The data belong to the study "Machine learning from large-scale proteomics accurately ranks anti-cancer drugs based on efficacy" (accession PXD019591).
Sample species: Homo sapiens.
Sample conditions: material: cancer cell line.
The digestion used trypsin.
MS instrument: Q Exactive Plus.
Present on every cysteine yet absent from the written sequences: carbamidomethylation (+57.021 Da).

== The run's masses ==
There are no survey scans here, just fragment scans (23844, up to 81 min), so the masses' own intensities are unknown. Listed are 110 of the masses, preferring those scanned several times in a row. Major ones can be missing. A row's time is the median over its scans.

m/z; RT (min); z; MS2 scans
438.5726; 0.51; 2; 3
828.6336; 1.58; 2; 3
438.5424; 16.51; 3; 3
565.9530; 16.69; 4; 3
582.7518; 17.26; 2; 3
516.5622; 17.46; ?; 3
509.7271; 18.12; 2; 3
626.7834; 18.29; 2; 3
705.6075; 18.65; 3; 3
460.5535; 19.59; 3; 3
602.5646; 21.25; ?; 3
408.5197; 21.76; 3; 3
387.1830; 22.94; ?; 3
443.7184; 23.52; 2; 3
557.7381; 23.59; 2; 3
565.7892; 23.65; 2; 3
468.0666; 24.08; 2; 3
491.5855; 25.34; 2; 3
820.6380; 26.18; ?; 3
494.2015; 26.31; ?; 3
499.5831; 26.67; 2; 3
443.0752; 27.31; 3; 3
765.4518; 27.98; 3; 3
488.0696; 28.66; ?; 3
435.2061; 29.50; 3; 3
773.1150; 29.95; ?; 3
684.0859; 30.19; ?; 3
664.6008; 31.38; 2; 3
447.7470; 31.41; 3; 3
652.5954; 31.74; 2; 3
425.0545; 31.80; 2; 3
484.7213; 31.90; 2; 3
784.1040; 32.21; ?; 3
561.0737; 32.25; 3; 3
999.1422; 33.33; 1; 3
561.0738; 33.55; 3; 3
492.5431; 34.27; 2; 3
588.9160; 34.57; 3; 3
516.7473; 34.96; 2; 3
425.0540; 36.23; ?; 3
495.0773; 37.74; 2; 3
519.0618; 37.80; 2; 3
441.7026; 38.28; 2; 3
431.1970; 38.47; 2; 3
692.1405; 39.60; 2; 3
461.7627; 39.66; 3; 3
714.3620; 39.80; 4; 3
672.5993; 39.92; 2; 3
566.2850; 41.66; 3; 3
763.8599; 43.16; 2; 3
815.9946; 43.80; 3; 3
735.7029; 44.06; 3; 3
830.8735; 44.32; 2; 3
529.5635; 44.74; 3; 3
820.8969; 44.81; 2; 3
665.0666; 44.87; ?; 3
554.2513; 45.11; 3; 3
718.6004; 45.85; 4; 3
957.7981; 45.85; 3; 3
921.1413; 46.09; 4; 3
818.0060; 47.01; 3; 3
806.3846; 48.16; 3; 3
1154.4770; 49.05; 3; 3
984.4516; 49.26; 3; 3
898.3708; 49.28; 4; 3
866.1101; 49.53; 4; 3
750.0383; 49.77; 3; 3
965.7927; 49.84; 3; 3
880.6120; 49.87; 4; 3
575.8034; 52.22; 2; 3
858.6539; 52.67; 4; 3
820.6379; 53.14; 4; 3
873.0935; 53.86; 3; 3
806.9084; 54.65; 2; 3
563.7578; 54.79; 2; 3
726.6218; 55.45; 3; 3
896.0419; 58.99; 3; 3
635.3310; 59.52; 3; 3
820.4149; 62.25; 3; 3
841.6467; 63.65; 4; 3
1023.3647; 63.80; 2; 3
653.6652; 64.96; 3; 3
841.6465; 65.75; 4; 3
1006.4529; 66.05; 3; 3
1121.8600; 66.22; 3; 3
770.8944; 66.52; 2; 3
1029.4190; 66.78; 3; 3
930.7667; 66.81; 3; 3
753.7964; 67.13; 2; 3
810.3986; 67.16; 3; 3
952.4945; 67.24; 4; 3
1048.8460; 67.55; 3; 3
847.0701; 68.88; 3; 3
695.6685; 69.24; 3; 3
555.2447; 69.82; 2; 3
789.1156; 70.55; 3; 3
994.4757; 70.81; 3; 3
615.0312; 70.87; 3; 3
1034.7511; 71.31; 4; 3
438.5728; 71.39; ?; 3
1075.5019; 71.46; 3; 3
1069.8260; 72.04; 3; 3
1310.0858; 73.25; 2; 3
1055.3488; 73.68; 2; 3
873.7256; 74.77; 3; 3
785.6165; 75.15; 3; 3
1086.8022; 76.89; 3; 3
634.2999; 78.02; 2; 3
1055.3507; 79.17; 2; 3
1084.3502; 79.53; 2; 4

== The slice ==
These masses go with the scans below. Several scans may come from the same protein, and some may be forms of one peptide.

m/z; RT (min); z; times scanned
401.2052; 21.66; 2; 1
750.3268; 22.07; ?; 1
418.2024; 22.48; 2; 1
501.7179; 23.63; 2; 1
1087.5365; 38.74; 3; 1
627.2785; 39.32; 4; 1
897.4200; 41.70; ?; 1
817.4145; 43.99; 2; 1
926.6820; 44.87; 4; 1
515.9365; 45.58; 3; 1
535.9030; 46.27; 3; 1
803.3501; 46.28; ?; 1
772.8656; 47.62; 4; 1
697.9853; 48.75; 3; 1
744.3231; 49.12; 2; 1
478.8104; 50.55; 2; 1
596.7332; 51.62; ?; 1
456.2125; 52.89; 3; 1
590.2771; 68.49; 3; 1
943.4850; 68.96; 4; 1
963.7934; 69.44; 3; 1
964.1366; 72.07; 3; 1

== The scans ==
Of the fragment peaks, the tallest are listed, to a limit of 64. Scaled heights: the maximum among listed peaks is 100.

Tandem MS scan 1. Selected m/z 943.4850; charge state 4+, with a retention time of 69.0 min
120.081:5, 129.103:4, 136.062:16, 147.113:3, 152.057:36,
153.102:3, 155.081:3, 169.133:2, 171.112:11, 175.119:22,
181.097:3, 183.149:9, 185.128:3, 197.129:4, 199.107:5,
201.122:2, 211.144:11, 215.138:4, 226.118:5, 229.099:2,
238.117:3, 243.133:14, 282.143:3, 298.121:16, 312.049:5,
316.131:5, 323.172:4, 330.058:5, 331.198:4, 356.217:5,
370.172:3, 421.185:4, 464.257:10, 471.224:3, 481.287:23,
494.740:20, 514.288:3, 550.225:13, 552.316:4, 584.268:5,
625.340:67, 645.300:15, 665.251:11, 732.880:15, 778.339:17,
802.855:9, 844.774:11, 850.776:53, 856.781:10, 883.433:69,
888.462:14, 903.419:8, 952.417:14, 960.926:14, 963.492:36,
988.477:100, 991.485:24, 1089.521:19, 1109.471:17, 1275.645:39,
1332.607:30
Assignments: -
Putative peptide: unassigned

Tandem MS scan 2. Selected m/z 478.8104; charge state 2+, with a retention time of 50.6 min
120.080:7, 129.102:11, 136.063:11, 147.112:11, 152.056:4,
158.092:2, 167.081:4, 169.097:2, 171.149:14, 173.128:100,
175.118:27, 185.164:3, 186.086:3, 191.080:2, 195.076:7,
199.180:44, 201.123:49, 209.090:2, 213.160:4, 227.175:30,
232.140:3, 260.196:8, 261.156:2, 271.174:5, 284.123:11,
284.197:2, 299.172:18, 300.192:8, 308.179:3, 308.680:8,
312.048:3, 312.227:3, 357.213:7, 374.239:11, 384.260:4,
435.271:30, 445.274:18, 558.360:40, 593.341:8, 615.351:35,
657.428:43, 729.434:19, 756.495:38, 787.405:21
Assignments: [(173.128, "a2"), (201.123, "b2"), (657.428, "y6"), (558.360, "y5"), (756.495, "y7"), (445.274, "y4"), (299.172, "int LAN"), (147.112, "y1"), (129.102, "y1-18"), (374.239, "y3"), (300.192, "b3"), (260.196, "y2"), (357.213, "y3-17"), (213.160, "int LV"), (312.227, "int LVV"), (186.086, "int AN"), (185.164, "int LV-28"), (158.092, "int AN-28"), (284.197, "int VLA")]
Putative peptide: SLVVLANIK [very high, 99%]

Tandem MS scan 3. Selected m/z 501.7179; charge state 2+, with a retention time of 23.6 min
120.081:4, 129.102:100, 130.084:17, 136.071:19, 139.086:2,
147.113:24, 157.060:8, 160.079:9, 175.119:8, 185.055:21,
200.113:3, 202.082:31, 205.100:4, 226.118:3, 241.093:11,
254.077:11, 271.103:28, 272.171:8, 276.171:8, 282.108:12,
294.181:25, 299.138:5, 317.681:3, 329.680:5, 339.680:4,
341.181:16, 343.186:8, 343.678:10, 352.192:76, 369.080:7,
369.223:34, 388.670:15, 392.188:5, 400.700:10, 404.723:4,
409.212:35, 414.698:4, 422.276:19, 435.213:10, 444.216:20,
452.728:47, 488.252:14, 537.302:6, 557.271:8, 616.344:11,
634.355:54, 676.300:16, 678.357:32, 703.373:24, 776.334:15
Assignments: [(129.102, "y1-18"), (352.192, "y6-98^2"), (634.355, "y5"), (452.728, "parent-98^2"), (409.212, "y7-98^2"), (202.082, "b2"), (271.103, "b3-98"), (294.181, "y2"), (703.373, "y6-98"), (147.113, "y1"), (185.055, "b2-17"), (422.276, "y3"), (130.084, "y1-17"), (341.181, "int PDK"), (488.252, "int PDKF"), (616.344, "y5-18"), (276.171, "y2-18"), (369.080, "b3"), (537.302, "y4"), (120.081, "Imm-F"), (317.681, "y5^2")]
Putative peptide: SNS(ph)PDKFK [very high, 99%]

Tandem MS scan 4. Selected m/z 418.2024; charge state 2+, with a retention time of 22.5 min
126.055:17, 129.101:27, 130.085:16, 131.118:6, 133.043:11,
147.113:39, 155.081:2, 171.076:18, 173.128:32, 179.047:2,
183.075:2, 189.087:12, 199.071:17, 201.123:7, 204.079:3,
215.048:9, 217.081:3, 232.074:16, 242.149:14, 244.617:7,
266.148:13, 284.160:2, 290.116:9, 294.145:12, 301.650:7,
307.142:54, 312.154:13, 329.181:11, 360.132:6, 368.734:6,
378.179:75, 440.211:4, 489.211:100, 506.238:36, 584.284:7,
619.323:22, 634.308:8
Assignments: [(489.211, "y4-17"), (378.179, "y3"), (307.142, "y2"), (147.113, "y1"), (506.238, "y4"), (173.128, "int SI-28"), (129.101, "y1-18"), (619.323, "y5"), (199.071, "b2-18"), (130.085, "y1-17"), (232.074, "int AC"), (242.149, "int IQ"), (312.154, "b3-18"), (189.087, "a2"), (133.043, "Imm-C(cam)"), (329.181, "int SIQ"), (290.116, "y2-17"), (301.650, "y5-17^2"), (201.123, "int SI"), (360.132, "int QAC"), (440.211, "b4-18"), (204.079, "int AC-28"), (217.081, "b2")]
Putative peptide: ESIQACK [low, 50%] / ESLQACK [low, 50%]
The sequence fits with Ile and with Leu.

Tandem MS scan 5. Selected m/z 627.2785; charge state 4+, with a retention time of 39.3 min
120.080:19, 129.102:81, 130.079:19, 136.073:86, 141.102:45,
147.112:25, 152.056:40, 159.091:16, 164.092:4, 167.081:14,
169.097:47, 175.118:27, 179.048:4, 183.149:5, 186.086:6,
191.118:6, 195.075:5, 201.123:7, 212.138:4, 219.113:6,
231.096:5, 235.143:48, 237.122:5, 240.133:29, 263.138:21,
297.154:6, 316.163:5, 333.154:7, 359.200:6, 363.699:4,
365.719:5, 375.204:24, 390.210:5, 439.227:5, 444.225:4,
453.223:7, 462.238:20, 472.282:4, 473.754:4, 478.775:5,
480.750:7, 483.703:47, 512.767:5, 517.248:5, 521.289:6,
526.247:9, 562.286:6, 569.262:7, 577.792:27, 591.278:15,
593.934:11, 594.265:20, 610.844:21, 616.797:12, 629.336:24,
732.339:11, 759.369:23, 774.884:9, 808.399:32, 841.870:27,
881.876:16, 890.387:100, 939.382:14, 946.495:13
Assignments: [(890.387, "y16-98^2"), (129.102, "y1-18"), (169.097, "b2"), (141.102, "a2"), (841.870, "y15-98^2"), (147.112, "y1"), (375.204, "y3"), (629.336, "b6"), (462.238, "y4"), (120.080, "Imm-F"), (591.278, "y5"), (939.382, "y16^2"), (333.154, "int FGQ"), (316.163, "b3"), (444.225, "y4-18"), (363.699, "b7^2")]
Putative peptide: PAFGQKPPLS(ph)TENSHEDESPMK [low, 55%] / PAFGQKPPLSTENS(ph)HEDESPMK [very low, 20%] / PAFGQKPPLST(ph)ENSHEDESPMK [very low, 15%]
These differ only in where the modification sits.

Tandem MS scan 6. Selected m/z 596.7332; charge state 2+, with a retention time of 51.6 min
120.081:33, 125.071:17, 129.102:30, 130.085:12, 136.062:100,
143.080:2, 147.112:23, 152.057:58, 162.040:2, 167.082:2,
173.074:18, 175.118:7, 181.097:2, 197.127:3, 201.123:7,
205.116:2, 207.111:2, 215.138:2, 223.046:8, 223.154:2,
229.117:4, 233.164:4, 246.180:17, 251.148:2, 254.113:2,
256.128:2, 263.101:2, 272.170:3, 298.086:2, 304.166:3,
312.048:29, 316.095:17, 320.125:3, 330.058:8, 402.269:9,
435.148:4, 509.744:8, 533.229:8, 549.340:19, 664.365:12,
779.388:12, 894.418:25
Assignments: [(120.081, "Imm-F"), (129.102, "y1-18"), (894.418, "y8"), (147.112, "y1"), (549.340, "y5"), (246.180, "y2"), (316.095, "b3-98"), (779.388, "y7"), (664.365, "y6"), (130.085, "y1-17"), (402.269, "y4"), (435.148, "int DDFG"), (304.166, "int FGV"), (320.125, "int DFG")]
Putative peptide: S(ph)MDDDFGVVK [very high, 99%]

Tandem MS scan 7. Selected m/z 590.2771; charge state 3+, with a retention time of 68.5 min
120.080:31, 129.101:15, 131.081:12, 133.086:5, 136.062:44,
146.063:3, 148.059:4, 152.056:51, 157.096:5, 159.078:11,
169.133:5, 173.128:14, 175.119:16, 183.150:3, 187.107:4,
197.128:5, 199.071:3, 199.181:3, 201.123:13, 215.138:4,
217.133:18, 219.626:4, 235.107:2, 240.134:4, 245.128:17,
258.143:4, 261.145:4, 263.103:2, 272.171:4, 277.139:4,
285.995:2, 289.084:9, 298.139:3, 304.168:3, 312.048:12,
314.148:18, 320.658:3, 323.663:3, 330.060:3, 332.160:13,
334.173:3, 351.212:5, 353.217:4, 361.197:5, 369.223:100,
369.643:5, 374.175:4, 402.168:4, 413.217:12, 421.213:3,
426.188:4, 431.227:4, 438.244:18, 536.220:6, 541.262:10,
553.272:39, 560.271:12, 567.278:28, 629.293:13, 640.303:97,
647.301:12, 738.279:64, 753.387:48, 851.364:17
Assignments: [(369.223, "y3"), (640.303, "y11^2"), (738.279, "y6"), (753.387, "y7-98"), (553.272, "y5-98"), (120.080, "Imm-F"), (217.133, "int PF-28"), (438.244, "y4-98"), (314.148, "int SPF-18"), (245.128, "int PF"), (851.364, "y7"), (175.119, "y1"), (173.128, "int SL-28"), (332.160, "int SPF"), (201.123, "int SL"), (647.301, "int PFSVES"), (131.081, "a2"), (560.271, "int PFSVE"), (159.078, "b2"), (536.220, "y4"), (351.212, "y3-18"), (369.643, "y6^2"), (272.171, "y2"), (187.107, "int SV"), (219.626, "y4-98^2"), (277.139, "y5-98^2"), (431.227, "int PFSV"), (426.188, "y7^2"), (334.173, "int FSV"), (320.658, "y6-98^2"), (235.107, "int FS")]
Putative peptide: ASPFSVESLLSDS(ph)PPR [very high, 99%]

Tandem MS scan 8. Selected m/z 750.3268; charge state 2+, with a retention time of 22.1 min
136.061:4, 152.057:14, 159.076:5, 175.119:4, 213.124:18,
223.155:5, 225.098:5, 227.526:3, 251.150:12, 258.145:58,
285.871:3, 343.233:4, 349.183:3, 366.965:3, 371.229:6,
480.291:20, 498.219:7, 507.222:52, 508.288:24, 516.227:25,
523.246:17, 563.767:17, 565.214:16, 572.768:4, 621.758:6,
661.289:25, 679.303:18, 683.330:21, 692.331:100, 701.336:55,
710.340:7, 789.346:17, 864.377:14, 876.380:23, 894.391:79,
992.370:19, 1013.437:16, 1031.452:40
Assignments: [(894.391, "y9-98"), (258.145, "b3"), (701.336, "parent-98^2"), (1031.452, "y10-98"), (516.227, "y10-98^2"), (508.288, "b5"), (480.291, "a5"), (992.370, "y9"), (679.303, "y7-98"), (523.246, "y5"), (565.214, "y10^2"), (251.150, "int LH"), (621.758, "y11^2"), (371.229, "b4"), (225.098, "int HS"), (159.076, "b2"), (223.155, "int LH-28"), (572.768, "y11-98^2"), (343.233, "a4"), (175.119, "y1"), (349.183, "y3")]
Putative peptide: SAVLHSQSS(ph)SSSSR [low, 55%] / SAVLHSQS(ph)SSSSSR [very low, 30%] / SAVLHS(ph)QSSSSSSR [very low, 5%]
These differ only in where the modification sits.

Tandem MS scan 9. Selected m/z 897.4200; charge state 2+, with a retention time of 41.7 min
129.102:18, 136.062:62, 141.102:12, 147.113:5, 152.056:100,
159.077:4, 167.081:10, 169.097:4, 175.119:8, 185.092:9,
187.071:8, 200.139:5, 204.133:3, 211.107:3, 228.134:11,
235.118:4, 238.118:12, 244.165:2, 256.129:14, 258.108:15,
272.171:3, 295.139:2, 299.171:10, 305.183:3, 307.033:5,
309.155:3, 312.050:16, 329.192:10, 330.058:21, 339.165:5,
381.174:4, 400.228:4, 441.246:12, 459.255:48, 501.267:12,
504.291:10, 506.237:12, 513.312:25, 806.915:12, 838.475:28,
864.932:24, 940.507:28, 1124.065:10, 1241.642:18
Assignments: [(459.255, "y5"), (940.507, "y10"), (129.102, "y1-18"), (256.129, "int PGT"), (441.246, "y5-18"), (238.118, "int PGT-18"), (228.134, "b2"), (299.171, "b3"), (200.139, "a2"), (147.113, "y1"), (204.133, "y2"), (211.107, "b2-17"), (305.183, "y3")]
Putative peptide: NLATSADT(ph)PPSTVPGTGK [moderate, 70%] / NLATS(ph)ADTPPSTVPGTGK [very low, 10%] / NLAT(ph)SADTPPSTVPGTGK [very low, 5%]
These differ only in where the modification sits.

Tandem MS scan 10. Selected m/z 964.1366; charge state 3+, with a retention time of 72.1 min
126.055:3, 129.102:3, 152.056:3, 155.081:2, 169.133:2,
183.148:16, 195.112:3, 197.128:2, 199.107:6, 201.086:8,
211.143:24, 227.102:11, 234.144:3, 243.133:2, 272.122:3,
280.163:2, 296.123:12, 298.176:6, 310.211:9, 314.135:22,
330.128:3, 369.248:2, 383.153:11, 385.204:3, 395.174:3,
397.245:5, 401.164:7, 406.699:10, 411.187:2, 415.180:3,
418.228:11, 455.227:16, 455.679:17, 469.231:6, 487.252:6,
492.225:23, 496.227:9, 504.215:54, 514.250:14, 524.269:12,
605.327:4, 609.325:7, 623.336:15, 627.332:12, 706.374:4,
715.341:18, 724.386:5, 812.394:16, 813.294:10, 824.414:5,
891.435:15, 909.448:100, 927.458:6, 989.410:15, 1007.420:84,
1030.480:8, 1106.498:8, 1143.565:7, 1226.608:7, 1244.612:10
Assignments: [(514.250, "b5"), (627.332, "b6"), (418.228, "y4"), (383.153, "b4-18"), (1244.612, "b12"), (1030.480, "b10"), (201.086, "b2"), (1226.608, "b12-18"), (609.325, "b6-18"), (1143.565, "b11"), (401.164, "b4"), (487.252, "y5-18"), (824.414, "b8-18"), (330.128, "b3"), (129.102, "y1-18"), (234.144, "y2")]
Putative peptide: EAEALLQSMGLTPES(ph)PIVPPPM(ox)SPSSK with an M+1 precursor [low, 45%] / EAEALLQSMGLTPESPIVPPPM(ox)S(ph)PSSK with an M+1 precursor [low, 40%]
These differ only in where the modification sits.

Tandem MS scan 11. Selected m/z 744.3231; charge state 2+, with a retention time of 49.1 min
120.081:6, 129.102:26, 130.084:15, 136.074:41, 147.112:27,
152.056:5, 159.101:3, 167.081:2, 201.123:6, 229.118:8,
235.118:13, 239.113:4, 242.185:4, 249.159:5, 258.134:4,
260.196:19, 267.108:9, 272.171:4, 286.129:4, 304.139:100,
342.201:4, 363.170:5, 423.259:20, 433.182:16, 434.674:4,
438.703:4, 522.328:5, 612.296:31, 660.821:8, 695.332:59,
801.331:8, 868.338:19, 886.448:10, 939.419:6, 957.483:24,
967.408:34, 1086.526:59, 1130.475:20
Assignments: [(304.139, "b3-98"), (1086.526, "y9"), (695.332, "parent-98^2"), (136.074, "Imm-Y"), (967.408, "b9-98"), (612.296, "y10^2"), (147.112, "y1"), (129.102, "y1-18"), (957.483, "y8"), (423.259, "y3"), (1130.475, "b10-98"), (868.338, "b8-98"), (260.196, "y2"), (433.182, "b4-98"), (130.084, "y1-17"), (235.118, "int PH"), (886.448, "y7"), (267.108, "int HE"), (660.821, "y11^2"), (120.081, "Imm-F"), (522.328, "y4"), (242.185, "y2-18"), (434.674, "b8-98^2"), (239.113, "int HE-28"), (167.081, "b2-98")]
Putative peptide: S(ph)PHEAGFCVYLK [very high, 99%]

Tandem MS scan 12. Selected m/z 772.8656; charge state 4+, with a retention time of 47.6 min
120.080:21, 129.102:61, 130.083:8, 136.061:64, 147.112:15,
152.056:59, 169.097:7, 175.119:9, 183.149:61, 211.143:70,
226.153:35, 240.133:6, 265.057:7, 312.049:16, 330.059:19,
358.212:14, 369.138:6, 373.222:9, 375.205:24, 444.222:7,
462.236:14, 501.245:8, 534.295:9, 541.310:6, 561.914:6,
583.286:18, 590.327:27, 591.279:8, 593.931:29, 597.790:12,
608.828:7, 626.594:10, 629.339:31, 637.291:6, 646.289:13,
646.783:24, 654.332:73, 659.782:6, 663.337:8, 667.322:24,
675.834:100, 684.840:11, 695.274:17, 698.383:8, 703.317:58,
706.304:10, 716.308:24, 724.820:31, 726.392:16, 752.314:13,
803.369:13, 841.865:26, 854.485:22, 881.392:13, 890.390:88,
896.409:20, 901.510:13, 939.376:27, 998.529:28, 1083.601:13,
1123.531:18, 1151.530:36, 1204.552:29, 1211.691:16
Assignments: [(890.390, "y16-98^2"), (211.143, "b2"), (129.102, "y1-18"), (183.149, "a2"), (629.339, "int PAFGQK"), (1204.552, "y22-98^2"), (939.376, "y16^2"), (841.865, "y15-98^2"), (375.205, "y3"), (120.080, "Imm-F"), (1211.691, "b11"), (147.112, "y1"), (462.236, "y4"), (358.212, "b3"), (1083.601, "b10"), (706.304, "y6"), (626.594, "y16^3"), (373.222, "int FPK"), (501.245, "int PAFGQ"), (591.279, "y5"), (444.222, "y4-18"), (541.310, "int PKPAF")]
Putative peptide: PLFPKPAFGQKPPLSTENS(ph)HEDESPMK [low, 40%] / PLFPKPAFGQKPPLS(ph)TENSHEDESPMK [very low, 30%] / PLFPKPAFGQKPPLST(ph)ENSHEDESPMK [very low, 20%]
These differ only in where the modification sits.

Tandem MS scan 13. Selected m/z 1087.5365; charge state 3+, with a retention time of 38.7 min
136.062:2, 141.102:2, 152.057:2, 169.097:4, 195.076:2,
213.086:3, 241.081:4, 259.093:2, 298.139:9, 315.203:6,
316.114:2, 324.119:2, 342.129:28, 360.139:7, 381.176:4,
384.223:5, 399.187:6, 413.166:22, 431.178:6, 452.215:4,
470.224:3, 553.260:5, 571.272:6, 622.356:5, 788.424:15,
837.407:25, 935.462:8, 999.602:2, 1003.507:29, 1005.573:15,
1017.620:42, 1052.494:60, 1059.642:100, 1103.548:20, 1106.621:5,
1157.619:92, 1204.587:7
Assignments: -
Putative peptide: unknown

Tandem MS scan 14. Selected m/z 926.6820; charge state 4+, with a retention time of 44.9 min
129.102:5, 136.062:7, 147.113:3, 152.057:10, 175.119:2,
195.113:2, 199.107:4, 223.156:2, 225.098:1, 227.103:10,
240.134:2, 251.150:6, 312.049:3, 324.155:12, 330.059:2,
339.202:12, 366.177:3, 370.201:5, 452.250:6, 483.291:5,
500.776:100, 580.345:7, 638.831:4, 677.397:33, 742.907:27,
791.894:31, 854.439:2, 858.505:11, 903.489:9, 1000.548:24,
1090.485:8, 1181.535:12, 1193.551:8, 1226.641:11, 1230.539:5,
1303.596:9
Assignments: [(500.776, "y10^2"), (677.397, "y7"), (1000.548, "y10"), (339.202, "y7^2"), (324.155, "int PEP"), (1226.641, "y12"), (227.103, "int PE"), (903.489, "y9"), (1303.596, "b12"), (1090.485, "b24-98^2"), (580.345, "y6"), (452.250, "y9^2"), (251.150, "b2"), (129.102, "y1-18"), (483.291, "y5"), (370.201, "b3-18"), (1230.539, "b26-18^2"), (638.831, "b13-98^2"), (199.107, "int PE-28"), (147.113, "y1"), (195.113, "int PP"), (240.134, "int PAA"), (223.156, "a2"), (225.098, "int HS")]
Putative peptide: HLHS(ph)PGGLSLHSAPSSDSDSGGGGLSPEPPEPPPPAAK [low, 60%] / HLHSPGGLS(ph)LHSAPSSDSDSGGGGLSPEPPEPPPPAAK [very low, 10%] / HLHSPGGLSLHS(ph)APSSDSDSGGGGLSPEPPEPPPPAAK [very low, 5%]
These differ only in where the modification sits.

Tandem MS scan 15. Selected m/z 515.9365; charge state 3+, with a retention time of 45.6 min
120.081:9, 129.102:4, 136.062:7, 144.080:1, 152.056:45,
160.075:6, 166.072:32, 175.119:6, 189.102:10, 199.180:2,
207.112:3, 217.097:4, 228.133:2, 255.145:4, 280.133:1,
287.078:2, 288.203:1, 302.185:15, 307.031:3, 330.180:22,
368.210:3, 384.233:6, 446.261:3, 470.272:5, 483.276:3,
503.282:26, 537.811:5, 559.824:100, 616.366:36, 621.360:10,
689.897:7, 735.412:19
Assignments: [(559.824, "y10^2"), (616.366, "y11^2"), (503.282, "y9^2"), (330.180, "b3-98"), (735.412, "y7"), (120.081, "Imm-F"), (689.897, "y12^2"), (384.233, "int INR"), (175.119, "y1"), (470.272, "y4"), (217.097, "b2-98"), (255.145, "y2-17"), (368.210, "y7^2"), (483.276, "parent-98^3"), (446.261, "y8^2"), (228.133, "int IN"), (287.078, "a2")]
Putative peptide: S(ph)FIINRPPAPTPR [very high, 99%]

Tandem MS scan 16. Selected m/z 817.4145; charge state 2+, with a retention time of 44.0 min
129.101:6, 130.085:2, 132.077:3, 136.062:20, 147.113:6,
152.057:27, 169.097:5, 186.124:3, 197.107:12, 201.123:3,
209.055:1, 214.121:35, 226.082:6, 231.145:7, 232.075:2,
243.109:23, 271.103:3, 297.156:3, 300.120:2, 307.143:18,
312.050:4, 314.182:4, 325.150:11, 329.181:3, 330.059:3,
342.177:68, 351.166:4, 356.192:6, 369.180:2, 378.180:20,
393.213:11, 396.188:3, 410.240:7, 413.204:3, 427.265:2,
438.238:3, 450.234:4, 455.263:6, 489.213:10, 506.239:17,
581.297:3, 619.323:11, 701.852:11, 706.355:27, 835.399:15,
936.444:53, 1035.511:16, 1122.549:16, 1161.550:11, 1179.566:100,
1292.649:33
Assignments: [(1179.566, "y11"), (342.177, "b3"), (936.444, "y8"), (214.121, "b2"), (1292.649, "y12"), (706.355, "y6"), (243.109, "int NQ"), (378.180, "y3"), (307.143, "y2"), (506.239, "y4"), (1035.511, "y9"), (1122.549, "y10"), (835.399, "y7"), (325.150, "b3-17"), (619.323, "y5"), (1161.550, "y11-18"), (701.852, "y13-18^2"), (489.213, "y4-17"), (147.113, "y1"), (455.263, "b4"), (356.192, "int NQI"), (129.101, "y1-18"), (314.182, "a3"), (201.123, "int VT"), (186.124, "a2"), (438.238, "b4-17"), (329.181, "int SLQ"), (427.265, "a4"), (232.075, "int AC"), (130.085, "y1-17")]
Putative peptide: VNQIGSVTESLQACK [high, 85%] / VNQIGSVTESIQACK [very low, 15%]
The sequence fits with Ile and with Leu.

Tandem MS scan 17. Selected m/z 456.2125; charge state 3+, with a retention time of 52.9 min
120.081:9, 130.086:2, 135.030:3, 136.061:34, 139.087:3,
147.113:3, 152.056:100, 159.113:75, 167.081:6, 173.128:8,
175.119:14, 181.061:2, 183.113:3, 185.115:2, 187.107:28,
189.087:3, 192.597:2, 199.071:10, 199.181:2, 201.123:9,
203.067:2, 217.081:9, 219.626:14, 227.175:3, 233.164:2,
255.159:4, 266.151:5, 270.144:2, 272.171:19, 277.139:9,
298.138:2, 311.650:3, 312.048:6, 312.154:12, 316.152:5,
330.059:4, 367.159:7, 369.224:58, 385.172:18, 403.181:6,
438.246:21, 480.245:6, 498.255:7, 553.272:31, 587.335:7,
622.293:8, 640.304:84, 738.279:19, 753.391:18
Compared with scan 7, the neutral mass is about 402.19 Da lighter. Shared peaks include that scan's y1, y2, y3, y6 and y11^2.
Assignments: [(640.304, "y11^2"), (159.113, "a2"), (369.224, "y3"), (553.272, "y5-98"), (187.107, "b2"), (438.246, "y4-98"), (272.171, "y2"), (738.279, "y6"), (753.391, "y7-98"), (385.172, "b4-18"), (175.119, "y1"), (219.626, "y4-98^2"), (199.071, "int ES-18"), (277.139, "y5-98^2"), (201.123, "int SL"), (217.081, "int ES"), (173.128, "int SL-28"), (498.255, "b5-18"), (403.181, "b4"), (316.152, "b3"), (227.175, "int LL"), (183.113, "int SL-18"), (189.087, "int ES-28"), (203.067, "int SD"), (199.181, "int LL-28"), (185.115, "y3^2"), (298.138, "b3-18")]
Putative peptide: SVESLLSDS(ph)PPR [very high, 99%]

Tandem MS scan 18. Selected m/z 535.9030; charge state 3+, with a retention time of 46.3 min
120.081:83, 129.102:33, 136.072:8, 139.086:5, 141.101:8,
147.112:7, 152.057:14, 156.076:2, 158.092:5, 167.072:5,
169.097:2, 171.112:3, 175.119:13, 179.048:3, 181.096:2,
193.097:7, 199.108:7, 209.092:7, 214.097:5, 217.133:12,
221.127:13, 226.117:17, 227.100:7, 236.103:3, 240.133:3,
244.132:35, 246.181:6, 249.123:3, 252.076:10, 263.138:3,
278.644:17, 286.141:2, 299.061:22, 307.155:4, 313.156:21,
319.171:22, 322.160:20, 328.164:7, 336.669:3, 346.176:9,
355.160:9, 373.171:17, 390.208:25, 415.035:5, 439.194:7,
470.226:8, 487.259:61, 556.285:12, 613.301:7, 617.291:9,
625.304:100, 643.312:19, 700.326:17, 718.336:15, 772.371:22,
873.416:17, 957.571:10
Assignments: [(120.081, "Imm-F"), (487.259, "y5"), (390.208, "y4"), (319.171, "y3"), (322.160, "y7-98^2"), (643.312, "y7-98"), (700.326, "b6-18"), (373.171, "b3"), (278.644, "y6-98^2"), (226.117, "b2-18"), (718.336, "b6"), (175.119, "y1"), (221.127, "int FT-28"), (556.285, "y6-98"), (617.291, "b5"), (346.176, "int PFT"), (355.160, "b3-18"), (470.226, "b4"), (141.101, "int PA-28"), (328.164, "int PFT-18"), (227.100, "b2-17"), (158.092, "y1-17"), (249.123, "int FT"), (169.097, "int PA")]
Putative peptide: DKEPFTFSS(ph)PASGR [very high, 98%]

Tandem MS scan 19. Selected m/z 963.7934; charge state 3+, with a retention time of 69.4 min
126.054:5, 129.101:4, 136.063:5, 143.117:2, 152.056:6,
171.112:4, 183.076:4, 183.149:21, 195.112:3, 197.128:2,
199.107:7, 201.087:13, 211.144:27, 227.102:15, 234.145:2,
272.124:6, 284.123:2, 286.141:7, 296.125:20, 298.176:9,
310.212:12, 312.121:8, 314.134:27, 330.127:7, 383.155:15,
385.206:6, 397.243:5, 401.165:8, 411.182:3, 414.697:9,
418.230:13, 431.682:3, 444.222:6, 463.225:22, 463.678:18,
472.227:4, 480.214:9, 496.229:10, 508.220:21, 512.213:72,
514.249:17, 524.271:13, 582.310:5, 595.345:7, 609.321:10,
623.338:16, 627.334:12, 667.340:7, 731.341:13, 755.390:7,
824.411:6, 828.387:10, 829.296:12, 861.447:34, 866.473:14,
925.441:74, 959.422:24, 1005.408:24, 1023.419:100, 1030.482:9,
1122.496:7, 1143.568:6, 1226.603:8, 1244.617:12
Assignments: [(1023.419, "y9"), (925.441, "y9-98"), (512.213, "y9^2"), (314.134, "int PES"), (211.144, "int PI"), (1005.408, "y9-18"), (959.422, "y9-64"), (463.225, "y9-98^2"), (183.149, "int PI-28"), (296.125, "int PES-18"), (514.249, "b5"), (623.338, "int PESPIV"), (227.102, "int PE"), (383.155, "b4-18"), (418.230, "y4"), (524.271, "int PESPI"), (731.341, "y7-98"), (201.087, "b2"), (627.334, "b6"), (310.212, "int PIV"), (1244.617, "b12"), (828.387, "y8-98"), (609.321, "b6-18"), (298.176, "int SPI"), (480.214, "y9-64^2"), (1030.482, "b10"), (414.697, "y8-98^2"), (1226.603, "b12-18"), (401.165, "b4"), (312.121, "b3-18"), (199.107, "int TP"), (755.390, "b7"), (1122.496, "y10"), (330.127, "b3"), (272.124, "int AEA"), (1143.568, "b11"), (824.411, "b8-18"), (385.206, "int AEAL"), (397.243, "int SPIV"), (129.101, "y1-18"), (171.112, "int GL"), (183.076, "b2-18"), (195.112, "int PP"), (234.145, "y2"), (143.117, "int GL-28"), (197.128, "int VP")]
Putative peptide: EAEALLQSMGLTPESPIVPPPM(ox)S(ph)PSSK [very high, 99%]

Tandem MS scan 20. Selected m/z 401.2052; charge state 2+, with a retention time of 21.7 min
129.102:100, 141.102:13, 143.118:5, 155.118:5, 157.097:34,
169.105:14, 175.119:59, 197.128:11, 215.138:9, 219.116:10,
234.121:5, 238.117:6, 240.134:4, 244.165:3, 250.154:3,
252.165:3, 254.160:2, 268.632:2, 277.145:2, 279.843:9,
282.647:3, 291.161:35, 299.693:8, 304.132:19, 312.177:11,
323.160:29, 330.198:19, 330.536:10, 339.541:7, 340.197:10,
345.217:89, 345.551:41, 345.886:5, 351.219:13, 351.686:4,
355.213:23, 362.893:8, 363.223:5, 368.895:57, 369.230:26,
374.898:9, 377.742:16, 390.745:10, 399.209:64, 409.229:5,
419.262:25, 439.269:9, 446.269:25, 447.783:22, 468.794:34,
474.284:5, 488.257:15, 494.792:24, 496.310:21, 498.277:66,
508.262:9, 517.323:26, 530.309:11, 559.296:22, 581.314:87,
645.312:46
Assignments: [(129.102, "a2"), (581.314, "y5-64"), (498.277, "y4"), (399.209, "y3"), (175.119, "y1"), (645.312, "y5"), (291.161, "y5-64^2"), (157.097, "b2"), (323.160, "y5^2"), (304.132, "b3"), (312.177, "y2"), (240.134, "b3-64")]
Putative peptide: GVM(ox)VSHR [very high, 98%]

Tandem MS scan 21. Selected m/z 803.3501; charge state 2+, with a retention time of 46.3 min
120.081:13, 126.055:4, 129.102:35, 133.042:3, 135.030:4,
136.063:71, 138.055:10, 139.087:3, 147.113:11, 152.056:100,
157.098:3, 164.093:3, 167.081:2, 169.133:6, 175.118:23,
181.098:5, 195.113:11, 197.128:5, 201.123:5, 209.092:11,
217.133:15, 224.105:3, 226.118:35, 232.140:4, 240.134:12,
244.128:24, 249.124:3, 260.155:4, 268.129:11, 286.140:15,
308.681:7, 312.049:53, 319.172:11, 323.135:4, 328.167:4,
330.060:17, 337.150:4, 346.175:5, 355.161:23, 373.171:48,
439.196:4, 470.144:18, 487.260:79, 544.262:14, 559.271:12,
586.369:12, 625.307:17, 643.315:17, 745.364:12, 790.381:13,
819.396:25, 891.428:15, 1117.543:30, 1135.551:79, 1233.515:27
The same neutral mass as scan 18, in a different charge state and at about the same time. Recurring here: that scan's b3, y1, y3 and y5.
Assignments: [(487.260, "y5"), (1135.551, "y11-98"), (373.171, "b3"), (226.118, "b2-18"), (1233.515, "y11"), (244.128, "b2"), (355.161, "b3-18"), (175.118, "y1"), (643.315, "y7-98"), (891.428, "y9-98"), (120.081, "Imm-F"), (790.381, "y8-98"), (319.172, "y3"), (346.175, "int PFT"), (328.167, "int PFT-18"), (232.140, "y2"), (249.124, "int FT")]
Putative peptide: DKEPFTFSS(ph)PASGR [moderate, 80%] / DKEPFTFS(ph)SPASGR [very low, 20%]
These differ only in where the modification sits.

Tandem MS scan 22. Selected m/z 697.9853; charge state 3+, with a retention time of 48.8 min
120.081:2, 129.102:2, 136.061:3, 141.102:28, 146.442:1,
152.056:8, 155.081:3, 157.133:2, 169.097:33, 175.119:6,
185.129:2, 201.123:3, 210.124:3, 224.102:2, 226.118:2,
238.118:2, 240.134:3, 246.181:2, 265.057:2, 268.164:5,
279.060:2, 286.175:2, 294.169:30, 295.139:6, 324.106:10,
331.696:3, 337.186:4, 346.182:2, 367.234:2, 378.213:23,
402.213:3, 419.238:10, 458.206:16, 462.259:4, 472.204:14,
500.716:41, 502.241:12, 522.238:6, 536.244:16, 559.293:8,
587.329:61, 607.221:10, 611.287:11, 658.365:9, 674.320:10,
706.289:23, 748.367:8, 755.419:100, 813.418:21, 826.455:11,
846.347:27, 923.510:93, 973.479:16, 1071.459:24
Assignments: [(755.419, "y7"), (923.510, "y9"), (587.329, "y5"), (500.716, "b10-98^2"), (169.097, "int AP"), (294.169, "y5^2"), (141.102, "int AP-28"), (846.347, "b8-98"), (1071.459, "b11-98"), (706.289, "b6"), (378.213, "y7^2"), (472.204, "b9-98^2"), (826.455, "y8"), (607.221, "b5"), (324.106, "b2"), (419.238, "y3"), (658.365, "y6"), (175.119, "y1"), (337.186, "int APAP"), (462.259, "y9^2"), (402.213, "y3-17"), (210.124, "y3^2"), (155.081, "int PG"), (240.134, "int APA"), (120.081, "Imm-F"), (226.118, "int PGA"), (265.057, "int S(ph)P")]
Putative peptide: RS(ph)PDAVAS(ph)PGAPAPAPAPFR [very high, 99%]

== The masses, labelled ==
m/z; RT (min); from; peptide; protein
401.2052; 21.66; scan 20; GVM(ox)VSHR; ENO1 (or a close relative)
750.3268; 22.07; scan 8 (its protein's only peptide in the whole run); SAVLHSQSS(ph)SSSSR (site uncertain); CHD1L (rests on one peptide)
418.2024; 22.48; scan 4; ESIQACK (I or L uncertain); ENO1 (or a close relative)
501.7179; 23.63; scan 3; SNS(ph)PDKFK; CCDC6
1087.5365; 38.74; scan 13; no label; -
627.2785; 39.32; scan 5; PAFGQKPPLS(ph)TENSHEDESPMK (site uncertain); FYB1
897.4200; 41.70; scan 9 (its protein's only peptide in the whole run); NLATSADT(ph)PPSTVPGTGK (site uncertain); SMG1 (rests on one peptide)
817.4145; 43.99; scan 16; VNQIGSVTESLQACK; ENO1 (or a close relative)
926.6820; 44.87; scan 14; HLHS(ph)PGGLSLHSAPSSDSDSGGGGLSPEPPEPPPPAAK (uncertain); UNCX, if the peptide is right
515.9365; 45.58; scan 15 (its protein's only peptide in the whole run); S(ph)FIINRPPAPTPR; BANK1 (rests on one peptide)
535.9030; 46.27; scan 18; DKEPFTFSS(ph)PASGR; TAF2
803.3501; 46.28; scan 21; DKEPFTFSS(ph)PASGR (site uncertain); TAF2
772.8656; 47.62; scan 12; PLFPKPAFGQKPPLSTENS(ph)HEDESPMK (site uncertain); FYB1
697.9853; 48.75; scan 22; RS(ph)PDAVAS(ph)PGAPAPAPAPFR; UNCX
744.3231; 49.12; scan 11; S(ph)PHEAGFCVYLK; RBM12
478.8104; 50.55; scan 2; SLVVLANIK; ACAT1
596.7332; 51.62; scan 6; S(ph)MDDDFGVVK; DVL3
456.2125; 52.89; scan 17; SVESLLSDS(ph)PPR; UNCX
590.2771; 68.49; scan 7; ASPFSVESLLSDS(ph)PPR; UNCX
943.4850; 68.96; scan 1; no label; -
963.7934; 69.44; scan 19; EAEALLQSMGLTPESPIVPPPM(ox)S(ph)PSSK; DYNC1I2
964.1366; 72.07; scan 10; EAEALLQSMGLTPES(ph)PIVPPPM(ox)SPSSK with an M+1 precursor (site uncertain); DYNC1I2

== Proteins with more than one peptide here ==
- Scans 4, 16 and 20: 3 peptides of Alpha-enolase (ENO1, P06733). These scans cover residues 344-358 and 366-372 of its 434 residues. Each could also come from a close relative.
- Scans 5 and 12: 2 peptides of FYN-binding protein 1 (FYB1, O15117). These scans cover residues 191-217 of its 783 residues.
- Scans 7, 17 and 22: 3 peptides of Homeobox protein unc-4 homolog (UNCX, A6NJT0). These scans cover residues 329-344 and 442-461 of its 531 residues. Scan 14 may belong here too.